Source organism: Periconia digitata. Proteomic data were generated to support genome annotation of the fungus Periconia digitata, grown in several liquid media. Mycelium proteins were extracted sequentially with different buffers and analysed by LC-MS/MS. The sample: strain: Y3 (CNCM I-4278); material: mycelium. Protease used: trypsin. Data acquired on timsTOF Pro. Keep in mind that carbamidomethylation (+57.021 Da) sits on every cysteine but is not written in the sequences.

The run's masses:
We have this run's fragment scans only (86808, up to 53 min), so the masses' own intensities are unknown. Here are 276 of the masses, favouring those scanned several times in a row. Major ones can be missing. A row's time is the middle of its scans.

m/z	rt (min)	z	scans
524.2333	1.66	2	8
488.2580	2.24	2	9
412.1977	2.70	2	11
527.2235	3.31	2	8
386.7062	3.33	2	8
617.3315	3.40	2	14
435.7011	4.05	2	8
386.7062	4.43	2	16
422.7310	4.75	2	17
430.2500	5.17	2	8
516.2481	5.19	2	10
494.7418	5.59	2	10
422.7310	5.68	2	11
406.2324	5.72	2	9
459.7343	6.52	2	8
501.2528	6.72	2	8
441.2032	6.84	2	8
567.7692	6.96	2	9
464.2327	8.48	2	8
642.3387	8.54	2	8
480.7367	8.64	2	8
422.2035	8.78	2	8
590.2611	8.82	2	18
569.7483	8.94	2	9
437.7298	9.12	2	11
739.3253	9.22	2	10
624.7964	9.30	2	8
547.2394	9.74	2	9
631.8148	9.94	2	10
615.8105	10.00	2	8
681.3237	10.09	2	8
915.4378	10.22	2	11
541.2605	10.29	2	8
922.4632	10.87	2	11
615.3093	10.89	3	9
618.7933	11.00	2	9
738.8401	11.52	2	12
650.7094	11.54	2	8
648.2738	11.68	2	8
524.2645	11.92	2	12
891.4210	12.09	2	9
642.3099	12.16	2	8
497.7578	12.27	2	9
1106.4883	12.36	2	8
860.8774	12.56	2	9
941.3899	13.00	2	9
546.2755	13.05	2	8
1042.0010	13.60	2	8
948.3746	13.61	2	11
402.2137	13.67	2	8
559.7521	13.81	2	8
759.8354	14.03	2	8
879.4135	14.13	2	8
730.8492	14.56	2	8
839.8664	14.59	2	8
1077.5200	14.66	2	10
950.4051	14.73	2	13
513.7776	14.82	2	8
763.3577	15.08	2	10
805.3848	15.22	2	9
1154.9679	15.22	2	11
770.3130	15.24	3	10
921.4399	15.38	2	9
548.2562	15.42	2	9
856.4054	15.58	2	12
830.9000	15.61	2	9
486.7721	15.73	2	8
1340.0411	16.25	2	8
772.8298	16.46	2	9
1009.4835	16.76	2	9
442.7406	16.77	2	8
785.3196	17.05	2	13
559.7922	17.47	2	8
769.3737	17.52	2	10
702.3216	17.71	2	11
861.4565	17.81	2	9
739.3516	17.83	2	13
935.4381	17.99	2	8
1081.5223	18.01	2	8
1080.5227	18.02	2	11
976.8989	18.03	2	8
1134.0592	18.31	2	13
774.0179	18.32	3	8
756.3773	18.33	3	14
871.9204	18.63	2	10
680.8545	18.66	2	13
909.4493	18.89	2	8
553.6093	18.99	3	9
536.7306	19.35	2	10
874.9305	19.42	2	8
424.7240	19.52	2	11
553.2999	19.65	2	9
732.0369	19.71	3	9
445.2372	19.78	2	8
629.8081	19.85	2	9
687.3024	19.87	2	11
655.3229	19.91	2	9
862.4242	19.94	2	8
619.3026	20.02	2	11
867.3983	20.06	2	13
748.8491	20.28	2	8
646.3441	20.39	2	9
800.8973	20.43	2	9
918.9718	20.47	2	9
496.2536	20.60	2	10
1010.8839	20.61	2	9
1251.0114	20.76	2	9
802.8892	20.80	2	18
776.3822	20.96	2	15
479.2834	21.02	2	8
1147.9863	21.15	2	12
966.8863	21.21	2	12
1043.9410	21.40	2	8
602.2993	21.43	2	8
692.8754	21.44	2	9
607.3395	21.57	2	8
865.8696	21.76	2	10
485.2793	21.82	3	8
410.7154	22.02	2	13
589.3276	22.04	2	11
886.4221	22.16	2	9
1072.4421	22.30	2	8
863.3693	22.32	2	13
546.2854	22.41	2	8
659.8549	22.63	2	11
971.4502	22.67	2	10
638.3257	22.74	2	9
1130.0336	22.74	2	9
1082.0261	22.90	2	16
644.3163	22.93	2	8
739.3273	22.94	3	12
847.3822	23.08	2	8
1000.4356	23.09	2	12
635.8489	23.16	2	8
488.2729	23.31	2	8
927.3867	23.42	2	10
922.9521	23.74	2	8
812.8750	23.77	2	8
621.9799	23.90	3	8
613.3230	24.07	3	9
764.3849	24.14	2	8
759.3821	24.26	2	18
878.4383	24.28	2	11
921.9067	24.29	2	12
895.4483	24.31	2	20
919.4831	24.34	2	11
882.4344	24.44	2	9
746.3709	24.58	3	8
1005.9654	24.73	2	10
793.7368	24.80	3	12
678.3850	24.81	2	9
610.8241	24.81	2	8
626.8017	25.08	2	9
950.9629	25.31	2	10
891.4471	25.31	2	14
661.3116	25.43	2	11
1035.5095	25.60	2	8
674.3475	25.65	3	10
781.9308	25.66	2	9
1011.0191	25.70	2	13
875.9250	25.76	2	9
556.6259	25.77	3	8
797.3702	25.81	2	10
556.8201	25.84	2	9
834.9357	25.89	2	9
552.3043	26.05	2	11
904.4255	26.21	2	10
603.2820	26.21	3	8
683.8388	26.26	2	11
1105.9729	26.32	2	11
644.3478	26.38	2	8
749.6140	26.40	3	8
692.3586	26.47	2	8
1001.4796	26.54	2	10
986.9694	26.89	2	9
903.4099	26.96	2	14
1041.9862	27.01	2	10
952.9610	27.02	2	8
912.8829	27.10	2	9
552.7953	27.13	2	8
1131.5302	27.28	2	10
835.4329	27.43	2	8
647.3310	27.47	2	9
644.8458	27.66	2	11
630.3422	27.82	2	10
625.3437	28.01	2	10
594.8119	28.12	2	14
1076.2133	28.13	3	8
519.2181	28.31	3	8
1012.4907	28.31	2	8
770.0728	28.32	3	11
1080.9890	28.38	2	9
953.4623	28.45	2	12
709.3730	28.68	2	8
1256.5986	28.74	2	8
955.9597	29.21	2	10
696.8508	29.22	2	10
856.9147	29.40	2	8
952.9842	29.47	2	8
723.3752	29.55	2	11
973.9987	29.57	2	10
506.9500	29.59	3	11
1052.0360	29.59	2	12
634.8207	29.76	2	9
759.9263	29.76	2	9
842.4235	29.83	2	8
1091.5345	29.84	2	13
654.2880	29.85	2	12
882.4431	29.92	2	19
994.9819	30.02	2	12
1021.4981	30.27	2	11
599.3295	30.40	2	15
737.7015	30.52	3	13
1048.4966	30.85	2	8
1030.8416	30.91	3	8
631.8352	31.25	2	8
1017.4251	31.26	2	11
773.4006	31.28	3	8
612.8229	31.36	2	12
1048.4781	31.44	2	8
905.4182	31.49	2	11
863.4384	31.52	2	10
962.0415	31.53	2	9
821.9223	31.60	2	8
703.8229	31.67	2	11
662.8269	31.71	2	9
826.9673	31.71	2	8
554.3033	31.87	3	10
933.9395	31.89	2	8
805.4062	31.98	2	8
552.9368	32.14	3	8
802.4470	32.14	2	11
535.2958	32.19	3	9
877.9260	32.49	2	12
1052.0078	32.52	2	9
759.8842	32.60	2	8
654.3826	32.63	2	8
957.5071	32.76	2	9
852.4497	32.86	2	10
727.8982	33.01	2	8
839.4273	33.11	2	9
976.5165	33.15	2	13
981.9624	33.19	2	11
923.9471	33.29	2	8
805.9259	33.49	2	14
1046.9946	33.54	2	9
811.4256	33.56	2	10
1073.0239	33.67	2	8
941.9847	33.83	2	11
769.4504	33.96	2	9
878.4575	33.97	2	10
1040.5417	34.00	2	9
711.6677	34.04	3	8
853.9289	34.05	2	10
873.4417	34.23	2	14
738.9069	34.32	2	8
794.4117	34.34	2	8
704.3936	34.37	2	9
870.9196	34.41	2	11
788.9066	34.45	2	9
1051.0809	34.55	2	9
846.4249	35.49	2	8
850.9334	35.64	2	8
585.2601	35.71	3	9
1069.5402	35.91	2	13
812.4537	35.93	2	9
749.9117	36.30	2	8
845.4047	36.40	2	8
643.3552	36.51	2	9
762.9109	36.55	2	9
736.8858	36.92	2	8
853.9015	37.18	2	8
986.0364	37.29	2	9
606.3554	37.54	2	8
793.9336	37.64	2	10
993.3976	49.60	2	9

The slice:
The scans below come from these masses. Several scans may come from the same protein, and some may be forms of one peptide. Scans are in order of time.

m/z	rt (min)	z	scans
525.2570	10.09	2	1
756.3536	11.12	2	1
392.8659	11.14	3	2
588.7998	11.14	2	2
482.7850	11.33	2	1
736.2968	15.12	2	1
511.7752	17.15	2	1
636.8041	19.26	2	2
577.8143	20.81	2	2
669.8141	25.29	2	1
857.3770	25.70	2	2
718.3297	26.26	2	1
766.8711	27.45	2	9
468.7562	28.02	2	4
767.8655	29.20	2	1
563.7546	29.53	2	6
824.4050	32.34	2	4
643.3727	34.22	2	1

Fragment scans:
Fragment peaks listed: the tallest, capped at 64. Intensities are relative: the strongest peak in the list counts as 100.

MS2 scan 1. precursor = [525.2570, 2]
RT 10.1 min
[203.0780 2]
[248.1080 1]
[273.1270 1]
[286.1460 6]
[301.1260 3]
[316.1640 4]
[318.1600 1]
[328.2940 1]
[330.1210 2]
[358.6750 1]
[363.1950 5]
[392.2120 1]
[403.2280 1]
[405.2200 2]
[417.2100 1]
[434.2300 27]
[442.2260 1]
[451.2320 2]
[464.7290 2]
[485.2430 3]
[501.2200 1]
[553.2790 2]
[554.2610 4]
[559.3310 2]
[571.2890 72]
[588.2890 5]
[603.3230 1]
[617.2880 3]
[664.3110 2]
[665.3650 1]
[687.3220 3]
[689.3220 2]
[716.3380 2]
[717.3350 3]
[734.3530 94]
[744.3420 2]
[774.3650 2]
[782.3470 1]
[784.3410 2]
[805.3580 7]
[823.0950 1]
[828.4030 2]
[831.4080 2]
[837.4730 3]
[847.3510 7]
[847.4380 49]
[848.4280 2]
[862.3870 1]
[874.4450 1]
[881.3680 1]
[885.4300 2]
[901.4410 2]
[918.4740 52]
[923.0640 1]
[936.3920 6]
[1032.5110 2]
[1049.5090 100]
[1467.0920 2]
Candidate sequences: {"MALYHASTR": 0.99}
From: MICOS complex subunit (PDIGIT_LOCUS11979, A0A9W4ULH5)
Fragment ions: 363.1950 y_3 | 434.2300 y_4 | 571.2890 y_5 | 286.1460 y_5++ | 734.3530 y_6 | 847.4380 y_7 | 918.4740 y_8 | 316.1640 b_3 | 687.3220 b_6 | 774.3650 b_7 | 417.2100 y_4-NH3 | 553.2790 y_5-H2O | 554.2610 y_5-NH3 | 716.3380 y_6-H2O | 717.3350 y_6-NH3 | 358.6750 y_6-H2O++ | 901.4410 y_8-NH3 | 451.2320 y_8-NH3++ | 1049.5090 precursor | 301.1260 internal YH | 485.2430 internal ALYH

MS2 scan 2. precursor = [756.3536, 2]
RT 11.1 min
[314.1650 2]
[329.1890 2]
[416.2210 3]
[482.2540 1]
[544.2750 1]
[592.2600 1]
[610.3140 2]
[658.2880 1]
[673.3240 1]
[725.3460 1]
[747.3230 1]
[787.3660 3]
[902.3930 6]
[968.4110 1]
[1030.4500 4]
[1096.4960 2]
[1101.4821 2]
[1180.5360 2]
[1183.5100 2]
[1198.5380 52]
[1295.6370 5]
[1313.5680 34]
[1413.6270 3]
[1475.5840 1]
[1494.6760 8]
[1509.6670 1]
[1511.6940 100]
Candidate sequences: {"VVDPAQDNEQSPGR": 0.99}
From: WD40 repeat-like protein (PDIGIT_LOCUS10585, A0A9W4XMX5)
Fragment ions: 329.1890 y_3 | 416.2210 y_4 | 544.2750 y_5 | 673.3240 y_6 | 787.3660 y_7 | 902.3930 y_8 | 1030.4500 y_9 | 1101.4821 y_10 | 1198.5380 y_11 | 1313.5680 y_12 | 314.1650 b_3 | 482.2540 b_5 | 610.3140 b_6 | 725.3460 b_7 | 968.4110 b_9 | 1096.4960 b_10 | 1183.5100 b_11 | 1180.5360 y_11-H2O | 1511.6940 precursor

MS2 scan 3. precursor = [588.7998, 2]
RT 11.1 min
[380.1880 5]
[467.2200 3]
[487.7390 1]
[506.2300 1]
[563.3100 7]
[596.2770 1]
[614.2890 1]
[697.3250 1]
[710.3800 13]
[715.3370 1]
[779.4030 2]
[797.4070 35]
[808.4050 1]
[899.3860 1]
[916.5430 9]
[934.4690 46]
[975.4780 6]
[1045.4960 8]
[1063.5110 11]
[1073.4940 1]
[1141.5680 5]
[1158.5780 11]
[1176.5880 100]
Candidate sequences: {"LEHSFTSTVR": 0.99}
From: MICOS complex subunit (PDIGIT_LOCUS11979, A0A9W4ULH5)
Fragment ions: 563.3100 y_5 | 710.3800 y_6 | 797.4070 y_7 | 934.4690 y_8 | 1063.5110 y_9 | 380.1880 b_3 | 467.2200 b_4 | 614.2890 b_5 | 715.3370 b_6 | 779.4030 y_7-H2O | 1045.4960 y_9-H2O | 596.2770 b_5-H2O | 697.3250 b_6-H2O | 1176.5880 precursor

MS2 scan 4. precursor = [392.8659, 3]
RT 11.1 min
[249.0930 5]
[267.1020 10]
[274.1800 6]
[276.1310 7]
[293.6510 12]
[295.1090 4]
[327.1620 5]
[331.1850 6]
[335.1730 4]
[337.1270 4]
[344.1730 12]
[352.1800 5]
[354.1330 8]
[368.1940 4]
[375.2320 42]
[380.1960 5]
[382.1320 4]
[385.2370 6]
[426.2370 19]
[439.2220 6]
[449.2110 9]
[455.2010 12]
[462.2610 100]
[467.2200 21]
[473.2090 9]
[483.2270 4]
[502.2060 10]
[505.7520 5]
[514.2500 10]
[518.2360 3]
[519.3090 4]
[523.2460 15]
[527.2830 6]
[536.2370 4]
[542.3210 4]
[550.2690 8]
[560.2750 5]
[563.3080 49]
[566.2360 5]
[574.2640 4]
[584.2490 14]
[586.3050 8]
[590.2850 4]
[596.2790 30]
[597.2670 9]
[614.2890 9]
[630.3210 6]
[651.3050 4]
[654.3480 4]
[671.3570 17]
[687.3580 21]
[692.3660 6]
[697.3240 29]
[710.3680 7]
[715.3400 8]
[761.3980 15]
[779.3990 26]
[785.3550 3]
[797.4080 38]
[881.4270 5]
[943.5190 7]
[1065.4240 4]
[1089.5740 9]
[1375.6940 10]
Same neutral mass as scan 3, in a different charge state and at about the same time. Recurring here: scan 3's b_3, b_4, b_5, b_6, y_5, y_6 and y_7.
Candidate sequences: {"LEHSFTSTVR": 0.99}
From: MICOS complex subunit (PDIGIT_LOCUS11979, A0A9W4ULH5)
Fragment ions: 274.1800 y_2 | 375.2320 y_3 | 462.2610 y_4 | 563.3080 y_5 | 710.3680 y_6 | 797.4080 y_7 | 380.1960 b_3 | 467.2200 b_4 | 614.2890 b_5 | 715.3400 b_6 | 692.3660 y_6-H2O | 779.3990 y_7-H2O | 523.2460 y_9-H2O++ | 449.2110 b_4-H2O | 596.2790 b_5-H2O | 697.3240 b_6-H2O | 473.2090 internal HSFT

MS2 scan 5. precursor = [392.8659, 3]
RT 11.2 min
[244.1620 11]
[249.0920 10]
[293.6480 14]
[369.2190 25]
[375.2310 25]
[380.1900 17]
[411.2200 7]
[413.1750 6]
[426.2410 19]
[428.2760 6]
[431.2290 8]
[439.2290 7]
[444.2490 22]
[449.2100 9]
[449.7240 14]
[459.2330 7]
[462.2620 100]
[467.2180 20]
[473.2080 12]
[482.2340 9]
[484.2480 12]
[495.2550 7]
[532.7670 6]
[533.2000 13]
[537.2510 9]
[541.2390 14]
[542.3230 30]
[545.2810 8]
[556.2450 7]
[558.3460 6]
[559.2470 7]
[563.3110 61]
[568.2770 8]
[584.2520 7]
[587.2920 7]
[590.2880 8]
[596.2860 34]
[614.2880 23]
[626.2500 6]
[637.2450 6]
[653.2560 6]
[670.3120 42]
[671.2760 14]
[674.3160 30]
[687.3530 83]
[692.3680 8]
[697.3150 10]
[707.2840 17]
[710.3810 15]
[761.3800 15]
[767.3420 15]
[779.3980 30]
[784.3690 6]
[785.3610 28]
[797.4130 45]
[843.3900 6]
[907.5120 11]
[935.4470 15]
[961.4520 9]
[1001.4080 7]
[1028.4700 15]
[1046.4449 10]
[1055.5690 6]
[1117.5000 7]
The same precursor as scan 4 and at about the same time. The peaks in common include that scan's b_3, b_4, b_5, y_3, y_4, y_5, y_6 and y_7.
Candidate sequences: {"LEHSFTSTVR": 0.99}
From: MICOS complex subunit (PDIGIT_LOCUS11979, A0A9W4ULH5)
Fragment ions: 375.2310 y_3 | 462.2620 y_4 | 563.3110 y_5 | 710.3810 y_6 | 797.4130 y_7 | 380.1900 b_3 | 467.2180 b_4 | 614.2880 b_5 | 444.2490 y_4-H2O | 692.3680 y_6-H2O | 779.3980 y_7-H2O | 459.2330 y_8-NH3++ | 449.2100 b_4-H2O | 596.2860 b_5-H2O | 697.3150 b_6-H2O | 784.3690 b_7-H2O | 439.2290 a_4 | 473.2080 internal HSFT

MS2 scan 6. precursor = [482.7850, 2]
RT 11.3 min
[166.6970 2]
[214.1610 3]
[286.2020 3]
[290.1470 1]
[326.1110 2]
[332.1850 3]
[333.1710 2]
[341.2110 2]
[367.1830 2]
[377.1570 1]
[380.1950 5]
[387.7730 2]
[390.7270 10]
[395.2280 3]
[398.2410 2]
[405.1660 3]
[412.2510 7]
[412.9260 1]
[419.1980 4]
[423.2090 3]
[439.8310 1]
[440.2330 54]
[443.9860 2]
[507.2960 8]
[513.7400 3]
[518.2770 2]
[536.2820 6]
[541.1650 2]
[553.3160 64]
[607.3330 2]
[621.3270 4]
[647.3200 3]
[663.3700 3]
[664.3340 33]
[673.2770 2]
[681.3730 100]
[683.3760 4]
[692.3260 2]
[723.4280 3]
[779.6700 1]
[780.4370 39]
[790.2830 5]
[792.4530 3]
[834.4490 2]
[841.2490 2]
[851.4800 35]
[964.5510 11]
Candidate sequences: {"LAVQIGHAR": 0.99}
From: MICOS complex subunit (PDIGIT_LOCUS11979, A0A9W4ULH5)
Fragment ions: 440.2330 y_4 | 553.3160 y_5 | 681.3730 y_6 | 780.4370 y_7 | 390.7270 y_7++ | 851.4800 y_8 | 412.2510 b_4 | 423.2090 y_4-NH3 | 536.2820 y_5-NH3 | 834.4490 y_8-NH3 | 395.2280 b_4-NH3

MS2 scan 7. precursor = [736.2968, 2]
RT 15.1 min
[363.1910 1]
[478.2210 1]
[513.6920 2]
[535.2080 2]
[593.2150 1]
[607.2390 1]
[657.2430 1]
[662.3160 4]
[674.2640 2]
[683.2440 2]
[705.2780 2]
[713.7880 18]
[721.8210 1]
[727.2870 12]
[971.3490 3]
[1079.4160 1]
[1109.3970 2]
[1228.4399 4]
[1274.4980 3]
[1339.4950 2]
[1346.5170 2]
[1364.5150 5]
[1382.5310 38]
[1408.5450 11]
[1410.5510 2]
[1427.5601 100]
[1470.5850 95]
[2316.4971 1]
Candidate sequences: none found

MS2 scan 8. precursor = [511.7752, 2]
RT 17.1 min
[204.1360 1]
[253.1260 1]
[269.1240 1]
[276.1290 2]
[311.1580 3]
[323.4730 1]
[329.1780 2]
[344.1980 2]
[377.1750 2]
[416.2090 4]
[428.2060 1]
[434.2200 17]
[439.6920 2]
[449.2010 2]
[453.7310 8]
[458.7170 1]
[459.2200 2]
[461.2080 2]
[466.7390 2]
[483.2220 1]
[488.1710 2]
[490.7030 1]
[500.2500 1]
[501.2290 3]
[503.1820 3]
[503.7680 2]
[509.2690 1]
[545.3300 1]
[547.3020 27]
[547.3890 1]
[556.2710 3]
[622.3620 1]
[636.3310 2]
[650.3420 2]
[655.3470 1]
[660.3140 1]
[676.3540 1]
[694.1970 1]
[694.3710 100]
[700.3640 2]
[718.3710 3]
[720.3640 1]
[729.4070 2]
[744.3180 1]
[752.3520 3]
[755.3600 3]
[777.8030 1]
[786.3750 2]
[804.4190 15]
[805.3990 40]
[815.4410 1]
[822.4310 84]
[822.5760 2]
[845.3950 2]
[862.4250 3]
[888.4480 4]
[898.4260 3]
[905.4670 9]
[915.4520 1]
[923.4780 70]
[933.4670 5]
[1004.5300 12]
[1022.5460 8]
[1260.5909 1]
Candidate sequences: {"VTQFLETGK": 0.99}
From: MICOS complex subunit (PDIGIT_LOCUS11979, A0A9W4ULH5)
Fragment ions: 204.1360 y_2 | 434.2200 y_4 | 547.3020 y_5 | 694.3710 y_6 | 822.4310 y_7 | 923.4780 y_8 | 329.1780 b_3 | 718.3710 b_6 | 416.2090 y_4-H2O | 676.3540 y_6-H2O | 804.4190 y_7-H2O | 805.3990 y_7-NH3 | 905.4670 y_8-H2O | 453.7310 y_8-NH3++ | 459.2200 b_4-NH3 | 700.3640 b_6-H2O | 1022.5460 precursor

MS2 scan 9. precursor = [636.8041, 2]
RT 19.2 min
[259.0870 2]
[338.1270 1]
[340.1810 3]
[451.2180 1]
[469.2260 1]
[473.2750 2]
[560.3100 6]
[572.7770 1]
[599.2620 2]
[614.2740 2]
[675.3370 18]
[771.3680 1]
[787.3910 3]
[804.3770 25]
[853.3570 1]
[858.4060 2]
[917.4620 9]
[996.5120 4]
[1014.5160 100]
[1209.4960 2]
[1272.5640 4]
Candidate sequences: {"EEPLEDSALNR": 0.99}
From: MICOS complex subunit (PDIGIT_LOCUS11979, A0A9W4ULH5)
Fragment ions: 473.2750 y_4 | 560.3100 y_5 | 675.3370 y_6 | 804.3770 y_7 | 917.4620 y_8 | 1014.5160 y_9 | 259.0870 b_2 | 469.2260 b_4 | 996.5120 y_9-H2O | 451.2180 b_4-H2O | 853.3570 b_8-H2O

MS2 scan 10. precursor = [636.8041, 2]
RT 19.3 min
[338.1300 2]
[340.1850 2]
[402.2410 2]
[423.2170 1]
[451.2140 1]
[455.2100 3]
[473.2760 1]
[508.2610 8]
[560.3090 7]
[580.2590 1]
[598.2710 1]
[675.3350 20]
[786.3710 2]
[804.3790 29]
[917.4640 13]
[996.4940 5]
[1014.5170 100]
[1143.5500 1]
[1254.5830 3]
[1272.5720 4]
The same precursor as scan 9 and at about the same time. Shared peaks include that scan's y_4, y_5, y_6, y_7, y_8 and y_9.
Candidate sequences: {"EEPLEDSALNR": 0.99}
From: MICOS complex subunit (PDIGIT_LOCUS11979, A0A9W4ULH5)
Fragment ions: 402.2410 y_3 | 473.2760 y_4 | 560.3090 y_5 | 675.3350 y_6 | 804.3790 y_7 | 917.4640 y_8 | 1014.5170 y_9 | 1143.5500 y_10 | 598.2710 b_5 | 786.3710 y_7-H2O | 996.4940 y_9-H2O | 338.1300 b_3-H2O | 451.2140 b_4-H2O | 580.2590 b_5-H2O | 340.1850 internal EPL | 455.2100 internal PLED

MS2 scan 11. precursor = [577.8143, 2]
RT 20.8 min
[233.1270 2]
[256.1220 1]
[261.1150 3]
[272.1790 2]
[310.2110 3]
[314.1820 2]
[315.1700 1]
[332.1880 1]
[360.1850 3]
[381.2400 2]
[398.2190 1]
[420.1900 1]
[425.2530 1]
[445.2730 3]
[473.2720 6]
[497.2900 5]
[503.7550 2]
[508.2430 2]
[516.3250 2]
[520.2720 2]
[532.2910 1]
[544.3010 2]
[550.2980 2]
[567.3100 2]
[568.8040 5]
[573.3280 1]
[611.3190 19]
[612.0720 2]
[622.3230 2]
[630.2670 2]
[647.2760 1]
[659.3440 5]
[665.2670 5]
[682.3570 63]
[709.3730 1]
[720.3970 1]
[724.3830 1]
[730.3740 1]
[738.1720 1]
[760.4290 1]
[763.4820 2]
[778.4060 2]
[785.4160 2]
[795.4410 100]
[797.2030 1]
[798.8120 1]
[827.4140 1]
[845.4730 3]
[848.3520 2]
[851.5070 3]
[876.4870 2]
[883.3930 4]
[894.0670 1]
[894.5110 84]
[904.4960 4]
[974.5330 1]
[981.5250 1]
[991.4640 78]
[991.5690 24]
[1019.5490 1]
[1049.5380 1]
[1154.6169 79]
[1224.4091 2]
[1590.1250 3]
Candidate sequences: {"YPVLADAHLR": 0.99}
From: MICOS complex subunit (PDIGIT_LOCUS11979, A0A9W4ULH5)
Fragment ions: 425.2530 y_3 | 611.3190 y_5 | 682.3570 y_6 | 795.4410 y_7 | 398.2190 y_7++ | 894.5110 y_8 | 991.5690 y_9 | 360.1850 b_3 | 473.2720 b_4 | 544.3010 b_5 | 659.3440 b_6 | 730.3740 b_7 | 778.4060 y_7-NH3 | 876.4870 y_8-H2O | 974.5330 y_9-NH3 | 233.1270 a_2 | 332.1880 a_3 | 568.8040 precursor-H2O++ | 1154.6169 precursor | 310.2110 internal PVL | 567.3100 internal PVLADA

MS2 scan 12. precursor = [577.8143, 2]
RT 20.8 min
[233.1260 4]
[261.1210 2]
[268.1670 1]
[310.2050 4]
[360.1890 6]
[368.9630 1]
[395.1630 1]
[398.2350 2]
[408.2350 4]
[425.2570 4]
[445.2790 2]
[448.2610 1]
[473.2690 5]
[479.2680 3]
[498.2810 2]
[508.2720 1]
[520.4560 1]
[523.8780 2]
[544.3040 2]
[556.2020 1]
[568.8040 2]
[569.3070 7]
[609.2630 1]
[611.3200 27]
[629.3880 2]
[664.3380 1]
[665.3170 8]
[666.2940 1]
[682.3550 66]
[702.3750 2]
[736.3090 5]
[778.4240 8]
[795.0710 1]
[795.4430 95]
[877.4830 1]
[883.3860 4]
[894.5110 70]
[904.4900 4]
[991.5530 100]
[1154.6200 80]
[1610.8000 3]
Same precursor as scan 11 and at about the same time. Recurring here: that scan's b_4, b_5, y_3, y_5, y_6, y_7, y_8 and y_9.
Candidate sequences: {"YPVLADAHLR": 0.99}
From: MICOS complex subunit (PDIGIT_LOCUS11979, A0A9W4ULH5)
Fragment ions: 425.2570 y_3 | 611.3200 y_5 | 682.3550 y_6 | 795.4430 y_7 | 398.2350 y_7++ | 894.5110 y_8 | 991.5530 y_9 | 261.1210 b_2 | 360.1890 b_3 | 473.2690 b_4 | 544.3040 b_5 | 408.2350 y_3-NH3 | 479.2680 y_4-NH3 | 664.3380 y_6-H2O | 665.3170 y_6-NH3 | 778.4240 y_7-NH3 | 877.4830 y_8-NH3 | 233.1260 a_2 | 445.2790 a_4 | 568.8040 precursor-H2O++ | 569.3070 precursor-NH3++ | 1154.6200 precursor | 395.1630 internal ADAH

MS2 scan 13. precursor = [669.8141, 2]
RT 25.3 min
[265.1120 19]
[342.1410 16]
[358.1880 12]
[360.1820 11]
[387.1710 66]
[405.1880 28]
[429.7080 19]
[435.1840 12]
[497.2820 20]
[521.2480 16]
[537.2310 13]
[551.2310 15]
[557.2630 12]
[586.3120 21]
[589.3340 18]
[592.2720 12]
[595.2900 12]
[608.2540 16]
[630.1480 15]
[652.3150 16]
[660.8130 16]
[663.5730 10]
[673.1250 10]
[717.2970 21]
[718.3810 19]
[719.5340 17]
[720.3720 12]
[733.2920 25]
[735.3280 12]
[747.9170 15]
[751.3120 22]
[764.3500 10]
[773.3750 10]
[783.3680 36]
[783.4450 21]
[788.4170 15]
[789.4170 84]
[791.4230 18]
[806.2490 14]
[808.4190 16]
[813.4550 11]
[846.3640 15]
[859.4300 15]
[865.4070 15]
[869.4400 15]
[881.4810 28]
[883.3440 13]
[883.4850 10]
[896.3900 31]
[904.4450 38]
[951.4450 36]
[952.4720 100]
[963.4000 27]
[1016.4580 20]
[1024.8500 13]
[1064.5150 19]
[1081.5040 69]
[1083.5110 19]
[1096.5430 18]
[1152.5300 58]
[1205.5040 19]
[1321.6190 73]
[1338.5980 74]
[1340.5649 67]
Candidate sequences: {"WAEYAEIETAR": 0.99}
From: WD40 repeat-like protein (PDIGIT_LOCUS10585, A0A9W4XMX5)
Fragment ions: 589.3340 y_5 | 718.3810 y_6 | 789.4170 y_7 | 952.4720 y_8 | 1081.5040 y_9 | 387.1710 b_3 | 1064.5150 y_9-NH3 | 660.8130 precursor-H2O++

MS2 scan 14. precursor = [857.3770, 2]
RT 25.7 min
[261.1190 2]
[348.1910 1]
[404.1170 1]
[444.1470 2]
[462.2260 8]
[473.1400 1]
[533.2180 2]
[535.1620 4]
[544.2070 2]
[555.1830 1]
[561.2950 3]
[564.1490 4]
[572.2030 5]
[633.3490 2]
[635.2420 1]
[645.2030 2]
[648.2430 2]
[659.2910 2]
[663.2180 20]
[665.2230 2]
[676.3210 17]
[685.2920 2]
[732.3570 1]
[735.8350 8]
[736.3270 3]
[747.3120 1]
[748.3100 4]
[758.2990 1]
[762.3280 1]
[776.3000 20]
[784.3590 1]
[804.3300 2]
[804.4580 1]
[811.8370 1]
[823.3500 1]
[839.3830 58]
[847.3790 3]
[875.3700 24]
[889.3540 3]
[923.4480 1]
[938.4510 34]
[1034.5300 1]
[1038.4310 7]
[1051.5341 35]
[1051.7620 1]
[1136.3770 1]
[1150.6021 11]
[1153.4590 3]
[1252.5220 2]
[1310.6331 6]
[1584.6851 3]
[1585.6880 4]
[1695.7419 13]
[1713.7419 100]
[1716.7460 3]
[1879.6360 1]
Candidate sequences: {"GADCCVLVYDVNNSK": 0.99}
From: Uncharacterized protein (PDIGIT_LOCUS14524, A0A9W4XRV9)
Fragment ions: 462.2260 y_4 | 561.2950 y_5 | 676.3210 y_6 | 839.3830 y_7 | 938.4510 y_8 | 1051.5341 y_9 | 1150.6021 y_10 | 1310.6331 y_11 | 735.8350 y_12++ | 1585.6880 y_13 | 404.1170 b_4 | 564.1490 b_5 | 663.2180 b_6 | 776.3000 b_7 | 875.3700 b_8 | 1038.4310 b_9 | 1153.4590 b_10 | 1252.5220 b_11 | 659.2910 y_6-NH3 | 645.2030 b_6-H2O | 748.3100 a_7 | 847.3790 a_8 | 1713.7419 precursor | 533.2180 internal CCVL | 535.1620 internal DCCV

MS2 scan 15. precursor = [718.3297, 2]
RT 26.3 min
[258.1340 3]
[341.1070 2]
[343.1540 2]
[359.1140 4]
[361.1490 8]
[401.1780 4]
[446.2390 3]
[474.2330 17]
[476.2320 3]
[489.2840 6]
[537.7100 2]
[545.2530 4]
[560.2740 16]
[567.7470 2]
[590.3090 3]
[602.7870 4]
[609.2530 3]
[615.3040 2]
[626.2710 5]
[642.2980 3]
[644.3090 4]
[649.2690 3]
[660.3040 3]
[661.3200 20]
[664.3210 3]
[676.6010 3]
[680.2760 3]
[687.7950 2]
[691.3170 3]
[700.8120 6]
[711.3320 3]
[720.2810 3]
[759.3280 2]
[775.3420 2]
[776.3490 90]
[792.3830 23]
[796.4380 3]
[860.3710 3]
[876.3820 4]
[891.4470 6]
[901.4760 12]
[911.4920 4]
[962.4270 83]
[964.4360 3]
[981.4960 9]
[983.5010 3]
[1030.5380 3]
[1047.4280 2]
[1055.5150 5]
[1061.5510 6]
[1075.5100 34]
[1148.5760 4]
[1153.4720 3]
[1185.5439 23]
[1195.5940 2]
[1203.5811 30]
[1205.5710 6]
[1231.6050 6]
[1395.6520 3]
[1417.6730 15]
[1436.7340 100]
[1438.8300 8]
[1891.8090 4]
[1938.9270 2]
Candidate sequences: {"TMQLWDTAGQER": 0.99}
From: Uncharacterized protein (PDIGIT_LOCUS14524, A0A9W4XRV9)
Fragment ions: 560.2740 y_5 | 661.3200 y_6 | 776.3490 y_7 | 962.4270 y_8 | 1075.5100 y_9 | 1203.5811 y_10 | 361.1490 b_3 | 474.2330 b_4 | 660.3040 b_5 | 775.3420 b_6 | 876.3820 b_7 | 759.3280 y_7-NH3 | 1185.5439 y_10-H2O | 642.2980 b_5-H2O | 446.2390 a_4

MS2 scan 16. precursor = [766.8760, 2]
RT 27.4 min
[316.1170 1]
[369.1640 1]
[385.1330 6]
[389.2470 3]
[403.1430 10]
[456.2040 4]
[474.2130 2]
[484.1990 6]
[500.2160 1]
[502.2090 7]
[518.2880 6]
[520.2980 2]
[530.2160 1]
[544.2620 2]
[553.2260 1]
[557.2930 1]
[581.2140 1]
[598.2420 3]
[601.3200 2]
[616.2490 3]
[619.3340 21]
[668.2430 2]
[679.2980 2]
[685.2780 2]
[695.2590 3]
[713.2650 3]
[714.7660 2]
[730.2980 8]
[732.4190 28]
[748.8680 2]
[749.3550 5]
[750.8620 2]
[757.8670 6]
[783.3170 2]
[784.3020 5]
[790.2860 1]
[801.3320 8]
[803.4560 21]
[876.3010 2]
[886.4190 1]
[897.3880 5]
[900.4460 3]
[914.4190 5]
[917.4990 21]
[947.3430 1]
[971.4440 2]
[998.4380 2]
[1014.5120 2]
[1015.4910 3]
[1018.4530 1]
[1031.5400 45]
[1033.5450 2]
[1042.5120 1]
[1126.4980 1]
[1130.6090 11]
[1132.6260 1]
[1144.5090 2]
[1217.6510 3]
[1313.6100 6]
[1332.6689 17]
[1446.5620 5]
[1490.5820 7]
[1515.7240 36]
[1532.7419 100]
Candidate sequences: {"AEDSVNNALTETLR": 0.99}
From: MICOS complex subunit (PDIGIT_LOCUS11979, A0A9W4ULH5)
Fragment ions: 389.2470 y_3 | 518.2880 y_4 | 619.3340 y_5 | 732.4190 y_6 | 803.4560 y_7 | 917.4990 y_8 | 1031.5400 y_9 | 1130.6090 y_10 | 1217.6510 y_11 | 1332.6689 y_12 | 316.1170 b_3 | 403.1430 b_4 | 502.2090 b_5 | 616.2490 b_6 | 730.2980 b_7 | 801.3320 b_8 | 914.4190 b_9 | 1144.5090 b_11 | 601.3200 y_5-H2O | 1014.5120 y_9-NH3 | 557.2930 y_10-NH3++ | 385.1330 b_4-H2O | 484.1990 b_5-H2O | 598.2420 b_6-H2O | 713.2650 b_7-NH3 | 783.3170 b_8-H2O | 784.3020 b_8-NH3 | 897.3880 b_9-NH3 | 998.4380 b_10-NH3 | 1126.4980 b_11-H2O | 474.2130 a_5 | 886.4190 a_9 | 757.8670 precursor-H2O++ | 1532.7419 precursor

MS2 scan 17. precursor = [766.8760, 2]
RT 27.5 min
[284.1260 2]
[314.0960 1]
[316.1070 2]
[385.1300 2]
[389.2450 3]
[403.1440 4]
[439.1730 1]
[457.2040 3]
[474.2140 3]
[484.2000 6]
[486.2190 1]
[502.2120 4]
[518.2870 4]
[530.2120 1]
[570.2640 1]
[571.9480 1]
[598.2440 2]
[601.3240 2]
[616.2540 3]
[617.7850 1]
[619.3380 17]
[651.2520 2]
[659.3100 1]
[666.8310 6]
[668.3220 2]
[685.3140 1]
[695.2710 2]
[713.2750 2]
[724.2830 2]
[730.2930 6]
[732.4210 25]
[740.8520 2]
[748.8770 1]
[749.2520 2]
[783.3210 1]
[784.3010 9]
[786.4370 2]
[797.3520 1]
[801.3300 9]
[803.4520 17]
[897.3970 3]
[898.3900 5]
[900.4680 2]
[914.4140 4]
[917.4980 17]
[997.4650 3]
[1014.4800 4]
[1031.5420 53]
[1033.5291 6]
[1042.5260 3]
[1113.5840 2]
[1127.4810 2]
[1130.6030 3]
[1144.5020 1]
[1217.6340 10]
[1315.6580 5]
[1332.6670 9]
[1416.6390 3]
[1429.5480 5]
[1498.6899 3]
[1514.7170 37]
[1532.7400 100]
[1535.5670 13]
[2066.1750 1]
Same precursor as scan 16 and at about the same time. The peaks in common include scan 16's y_5, y_6, y_7, y_8, y_9, y_10, y_11 and y_12.
Candidate sequences: {"AEDSVNNALTETLR": 0.99}
From: MICOS complex subunit (PDIGIT_LOCUS11979, A0A9W4ULH5)
Fragment ions: 389.2450 y_3 | 518.2870 y_4 | 619.3380 y_5 | 732.4210 y_6 | 803.4520 y_7 | 917.4980 y_8 | 1031.5420 y_9 | 1130.6030 y_10 | 1217.6340 y_11 | 1332.6670 y_12 | 666.8310 y_12++ | 316.1070 b_3 | 403.1440 b_4 | 502.2120 b_5 | 616.2540 b_6 | 730.2930 b_7 | 801.3300 b_8 | 914.4140 b_9 | 1144.5020 b_11 | 601.3240 y_5-H2O | 786.4370 y_7-NH3 | 900.4680 y_8-NH3 | 1113.5840 y_10-NH3 | 1315.6580 y_12-NH3 | 385.1300 b_4-H2O | 484.2000 b_5-H2O | 598.2440 b_6-H2O | 713.2750 b_7-NH3 | 783.3210 b_8-H2O | 784.3010 b_8-NH3 | 897.3970 b_9-NH3 | 997.4650 b_10-H2O | 1127.4810 b_11-NH3 | 474.2140 a_5 | 1532.7400 precursor

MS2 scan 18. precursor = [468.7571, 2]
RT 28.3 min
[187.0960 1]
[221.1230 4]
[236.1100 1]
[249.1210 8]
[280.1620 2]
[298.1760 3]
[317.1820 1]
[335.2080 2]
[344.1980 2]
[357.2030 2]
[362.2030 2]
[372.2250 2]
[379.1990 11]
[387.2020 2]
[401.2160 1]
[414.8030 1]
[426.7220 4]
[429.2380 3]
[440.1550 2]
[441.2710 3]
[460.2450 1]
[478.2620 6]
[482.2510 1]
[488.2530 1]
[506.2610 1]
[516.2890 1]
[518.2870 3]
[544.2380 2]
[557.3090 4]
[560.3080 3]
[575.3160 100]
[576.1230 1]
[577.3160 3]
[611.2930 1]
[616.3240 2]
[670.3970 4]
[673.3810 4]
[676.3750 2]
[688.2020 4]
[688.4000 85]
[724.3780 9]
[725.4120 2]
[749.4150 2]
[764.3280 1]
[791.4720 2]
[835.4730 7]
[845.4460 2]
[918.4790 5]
Candidate sequences: {"TFLPVTMK": 0.99}
From: MICOS complex subunit (PDIGIT_LOCUS11979, A0A9W4ULH5)
Fragment ions: 379.1990 y_3 | 478.2620 y_4 | 575.3160 y_5 | 688.4000 y_6 | 835.4730 y_7 | 249.1210 b_2 | 362.2030 b_3 | 557.3090 y_5-H2O | 670.3970 y_6-H2O | 344.1980 b_3-H2O | 221.1230 a_2 | 460.2450 precursor-NH3++ | 280.1620 internal PVT-H2O | 298.1760 internal PVT

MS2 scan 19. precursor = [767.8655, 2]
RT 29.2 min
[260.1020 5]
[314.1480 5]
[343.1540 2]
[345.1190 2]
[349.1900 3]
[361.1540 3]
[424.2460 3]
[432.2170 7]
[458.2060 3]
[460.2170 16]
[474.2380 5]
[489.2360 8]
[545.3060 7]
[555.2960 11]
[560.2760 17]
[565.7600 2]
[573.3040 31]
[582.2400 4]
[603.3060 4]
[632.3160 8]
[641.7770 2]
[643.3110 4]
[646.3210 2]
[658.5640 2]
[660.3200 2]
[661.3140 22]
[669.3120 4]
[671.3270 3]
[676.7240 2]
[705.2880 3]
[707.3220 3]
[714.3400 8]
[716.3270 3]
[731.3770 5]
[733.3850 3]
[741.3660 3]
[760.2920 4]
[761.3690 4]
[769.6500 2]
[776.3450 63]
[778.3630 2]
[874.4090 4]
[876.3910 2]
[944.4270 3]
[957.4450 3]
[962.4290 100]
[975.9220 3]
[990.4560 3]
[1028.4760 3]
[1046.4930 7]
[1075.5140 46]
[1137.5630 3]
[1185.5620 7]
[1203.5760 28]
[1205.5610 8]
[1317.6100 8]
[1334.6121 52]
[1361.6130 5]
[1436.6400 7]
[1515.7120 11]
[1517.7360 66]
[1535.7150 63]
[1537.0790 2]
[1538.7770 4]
Against scan 15, the neutral mass is about 99.07 Da heavier. The peaks in common include scan 15's y_5, y_7, y_8, y_9 and y_10. Moved by the same mass: that scan's b_3 to 460.2170 (b_4 here), b_4 to 573.3040 (b_5 here), b_6 to 874.4090 (b_7 here).
Candidate sequences: {"VTMQLWDTAGQER": 0.99}
From: Uncharacterized protein (PDIGIT_LOCUS14524, A0A9W4XRV9)
Fragment ions: 432.2170 y_3 | 489.2360 y_4 | 560.2760 y_5 | 776.3450 y_7 | 962.4290 y_8 | 1075.5140 y_9 | 1203.5760 y_10 | 1334.6121 y_11 | 460.2170 b_4 | 573.3040 b_5 | 874.4090 b_7 | 1046.4930 b_9 | 643.3110 y_6-H2O | 944.4270 y_8-H2O | 1185.5620 y_10-H2O | 314.1480 b_3-H2O | 555.2960 b_5-H2O | 741.3660 b_6-H2O | 957.4450 b_8-H2O | 1028.4760 b_9-H2O | 545.3060 a_5 | 361.1540 internal TMQ | 474.2380 internal TMQL

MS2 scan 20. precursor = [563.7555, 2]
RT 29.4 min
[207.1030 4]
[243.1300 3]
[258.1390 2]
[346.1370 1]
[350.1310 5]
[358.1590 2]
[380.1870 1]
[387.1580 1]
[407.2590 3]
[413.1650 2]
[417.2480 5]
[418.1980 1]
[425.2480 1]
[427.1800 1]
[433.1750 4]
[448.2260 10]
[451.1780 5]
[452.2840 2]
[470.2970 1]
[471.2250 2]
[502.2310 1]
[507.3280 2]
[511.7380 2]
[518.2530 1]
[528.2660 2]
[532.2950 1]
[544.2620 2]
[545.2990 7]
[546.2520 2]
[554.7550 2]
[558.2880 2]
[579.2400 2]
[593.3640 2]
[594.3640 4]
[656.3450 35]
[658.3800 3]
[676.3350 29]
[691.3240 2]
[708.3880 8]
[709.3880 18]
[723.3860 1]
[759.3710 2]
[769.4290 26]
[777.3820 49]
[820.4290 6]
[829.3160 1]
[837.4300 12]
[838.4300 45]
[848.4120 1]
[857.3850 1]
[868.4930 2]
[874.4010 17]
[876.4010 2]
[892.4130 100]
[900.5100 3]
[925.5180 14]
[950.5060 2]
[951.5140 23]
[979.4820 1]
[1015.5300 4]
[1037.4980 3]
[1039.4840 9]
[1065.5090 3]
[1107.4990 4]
Candidate sequences: {"SFDTLDSWR": 0.99}
From: Uncharacterized protein (PDIGIT_LOCUS14524, A0A9W4XRV9)
Fragment ions: 448.2260 y_3 | 676.3350 y_5 | 777.3820 y_6 | 892.4130 y_7 | 1039.4840 y_8 | 350.1310 b_3 | 451.1780 b_4 | 759.3710 y_6-H2O | 380.1870 y_6-H2O++ | 874.4010 y_7-H2O | 546.2520 b_5-H2O | 554.7550 precursor-H2O++
Looks chimeric with: TVGVLPPTWR (2+, m/z 563.32): 656.3450 y_5 | 769.4290 y_6 | 868.4930 y_7 | 925.5180 y_8

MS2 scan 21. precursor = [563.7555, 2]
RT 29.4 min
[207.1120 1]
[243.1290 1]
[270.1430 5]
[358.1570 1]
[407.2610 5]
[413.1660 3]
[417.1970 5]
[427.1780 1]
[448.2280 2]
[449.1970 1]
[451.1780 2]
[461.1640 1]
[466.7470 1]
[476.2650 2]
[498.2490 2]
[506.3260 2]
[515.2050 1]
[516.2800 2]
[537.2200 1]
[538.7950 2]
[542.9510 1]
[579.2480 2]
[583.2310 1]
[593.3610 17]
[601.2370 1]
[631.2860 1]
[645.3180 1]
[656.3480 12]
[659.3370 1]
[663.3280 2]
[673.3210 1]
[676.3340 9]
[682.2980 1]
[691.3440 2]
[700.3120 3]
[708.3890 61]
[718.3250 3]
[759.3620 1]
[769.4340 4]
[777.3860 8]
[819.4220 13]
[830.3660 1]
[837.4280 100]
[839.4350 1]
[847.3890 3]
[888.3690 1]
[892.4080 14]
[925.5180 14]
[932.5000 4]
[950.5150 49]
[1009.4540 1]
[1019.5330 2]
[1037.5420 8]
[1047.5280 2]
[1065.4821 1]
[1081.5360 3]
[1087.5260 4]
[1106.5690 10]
Same precursor as scan 20 and at about the same time. Recurring here: scan 20's b_4, y_3, y_5, y_6 and y_7.
Candidate sequences: {"SFDTLDSWR": 0.90}
From: Uncharacterized protein (PDIGIT_LOCUS14524, A0A9W4XRV9)
Fragment ions: 448.2280 y_3 | 676.3340 y_5 | 777.3860 y_6 | 892.4080 y_7 | 451.1780 b_4 | 759.3620 y_6-H2O | 207.1120 a_2

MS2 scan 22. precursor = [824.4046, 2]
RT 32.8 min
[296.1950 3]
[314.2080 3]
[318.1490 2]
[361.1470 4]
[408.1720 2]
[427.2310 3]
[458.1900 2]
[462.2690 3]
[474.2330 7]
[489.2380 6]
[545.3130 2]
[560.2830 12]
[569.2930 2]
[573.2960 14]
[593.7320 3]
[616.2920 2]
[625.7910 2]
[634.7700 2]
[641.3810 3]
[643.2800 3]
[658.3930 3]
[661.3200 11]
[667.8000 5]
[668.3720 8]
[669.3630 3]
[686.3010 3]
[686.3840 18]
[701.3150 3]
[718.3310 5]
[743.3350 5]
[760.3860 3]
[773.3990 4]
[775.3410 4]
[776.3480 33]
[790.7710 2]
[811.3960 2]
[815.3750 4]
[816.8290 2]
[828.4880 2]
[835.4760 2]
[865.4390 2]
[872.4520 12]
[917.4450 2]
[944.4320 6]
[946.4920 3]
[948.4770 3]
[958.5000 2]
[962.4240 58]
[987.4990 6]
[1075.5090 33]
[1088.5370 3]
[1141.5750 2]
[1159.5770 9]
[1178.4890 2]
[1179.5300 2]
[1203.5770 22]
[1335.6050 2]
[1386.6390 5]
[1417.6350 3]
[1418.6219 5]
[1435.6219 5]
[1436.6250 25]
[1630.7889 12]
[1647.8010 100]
Relative to scan 19, the neutral mass is about 113.08 Da heavier. Recurring here: scan 19's y_4, y_5, y_7, y_8, y_9 and y_10. Moved by the same mass: that scan's b_4 to 573.2960 (b_5 here), b_5 to 686.3840 (b_6 here), b_7 to 987.4990 (b_8 here), b_9 to 1159.5770 (b_10 here).
Candidate sequences: {"LVTMQLWDTAGQER": 0.99}
From: Uncharacterized protein (PDIGIT_LOCUS14524, A0A9W4XRV9)
Fragment ions: 489.2380 y_4 | 560.2830 y_5 | 661.3200 y_6 | 776.3480 y_7 | 962.4240 y_8 | 1075.5090 y_9 | 1203.5770 y_10 | 667.8000 y_11++ | 718.3310 y_12++ | 314.2080 b_3 | 573.2960 b_5 | 686.3840 b_6 | 872.4520 b_7 | 987.4990 b_8 | 1088.5370 b_9 | 1159.5770 b_10 | 944.4320 y_8-H2O | 1417.6350 y_12-H2O | 1418.6219 y_12-NH3 | 296.1950 b_3-H2O | 427.2310 b_4-H2O | 668.3720 b_6-H2O | 669.3630 b_6-NH3 | 1141.5750 b_10-H2O | 658.3930 a_6 | 1647.8010 precursor | 474.2330 internal TMQL

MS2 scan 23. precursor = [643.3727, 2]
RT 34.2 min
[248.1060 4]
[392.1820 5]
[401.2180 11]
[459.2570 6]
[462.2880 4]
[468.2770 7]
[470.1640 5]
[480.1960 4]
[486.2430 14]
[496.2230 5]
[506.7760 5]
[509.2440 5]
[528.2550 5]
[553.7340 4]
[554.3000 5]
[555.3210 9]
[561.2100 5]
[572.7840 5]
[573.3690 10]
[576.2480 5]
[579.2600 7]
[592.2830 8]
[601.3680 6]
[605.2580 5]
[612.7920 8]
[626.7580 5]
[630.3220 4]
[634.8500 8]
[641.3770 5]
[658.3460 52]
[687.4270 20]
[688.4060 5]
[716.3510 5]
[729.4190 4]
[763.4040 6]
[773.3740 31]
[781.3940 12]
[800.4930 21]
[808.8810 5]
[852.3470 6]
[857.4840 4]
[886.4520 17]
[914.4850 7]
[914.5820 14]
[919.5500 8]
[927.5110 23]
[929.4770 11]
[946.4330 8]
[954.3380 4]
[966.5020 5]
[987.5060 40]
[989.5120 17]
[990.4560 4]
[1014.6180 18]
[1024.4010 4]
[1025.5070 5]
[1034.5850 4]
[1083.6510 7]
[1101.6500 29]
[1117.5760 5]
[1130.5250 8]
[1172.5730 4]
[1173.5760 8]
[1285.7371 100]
Candidate sequences: {"SPSTLLNLTALR": 0.99}
From: S-adenosyl-L-methionine-dependent methyltransferase (PDIGIT_LOCUS1222, A0A9W4U5T5)
Fragment ions: 573.3690 y_5 | 687.4270 y_6 | 800.4930 y_7 | 1014.6180 y_9 | 1101.6500 y_10 | 927.5110 b_9 | 1083.6510 y_10-H2O | 634.8500 precursor-NH3++ | 1285.7371 precursor

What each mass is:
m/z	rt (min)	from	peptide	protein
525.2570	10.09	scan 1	MALYHASTR	MICOS complex subunit (A0A9W4ULH5)
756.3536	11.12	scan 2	VVDPAQDNEQSPGR	WD40 repeat-like protein (A0A9W4XMX5)
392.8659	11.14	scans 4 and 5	LEHSFTSTVR	MICOS complex subunit (A0A9W4ULH5)
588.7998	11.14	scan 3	LEHSFTSTVR	MICOS complex subunit (A0A9W4ULH5)
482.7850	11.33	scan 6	LAVQIGHAR	MICOS complex subunit (A0A9W4ULH5)
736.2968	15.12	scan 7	not assigned	-
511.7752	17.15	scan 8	VTQFLETGK	MICOS complex subunit (A0A9W4ULH5)
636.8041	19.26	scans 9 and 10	EEPLEDSALNR	MICOS complex subunit (A0A9W4ULH5)
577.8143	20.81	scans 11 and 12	YPVLADAHLR	MICOS complex subunit (A0A9W4ULH5)
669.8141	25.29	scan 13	WAEYAEIETAR	WD40 repeat-like protein (A0A9W4XMX5)
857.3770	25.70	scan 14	GADCCVLVYDVNNSK	Uncharacterized protein (A0A9W4XRV9)
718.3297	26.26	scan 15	TMQLWDTAGQER	Uncharacterized protein (A0A9W4XRV9)
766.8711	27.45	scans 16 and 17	AEDSVNNALTETLR	MICOS complex subunit (A0A9W4ULH5)
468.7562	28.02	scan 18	TFLPVTMK	MICOS complex subunit (A0A9W4ULH5)
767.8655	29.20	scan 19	VTMQLWDTAGQER	Uncharacterized protein (A0A9W4XRV9)
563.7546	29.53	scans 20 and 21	SFDTLDSWR	Uncharacterized protein (A0A9W4XRV9)
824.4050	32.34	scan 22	LVTMQLWDTAGQER	Uncharacterized protein (A0A9W4XRV9)
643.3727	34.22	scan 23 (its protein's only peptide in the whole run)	SPSTLLNLTALR	S-adenosyl-L-methionine-dependent methyltransferase (A0A9W4U5T5) (rests on one peptide)

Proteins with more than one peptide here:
- Scans 1, 3, 4, 5, 6, 8, 9, 10, 11, 12, 16, 17 and 18: 8 peptides of MICOS complex subunit (PDIGIT_LOCUS11979, A0A9W4ULH5). These scans cover residues 35-45, 84-125, 177-184, 197-206 and 211-219 of its 248 residues.
- Scans 2 and 13: 2 peptides of WD40 repeat-like protein (PDIGIT_LOCUS10585, A0A9W4XMX5). These scans cover residues 441-454 and 504-514 of its 516 residues.
- Scans 14, 15, 19, 20, 21 and 22: 5 peptides of Uncharacterized protein (PDIGIT_LOCUS14524, A0A9W4XRV9). These scans cover residues 32-45 and 56-79 of its 181 residues.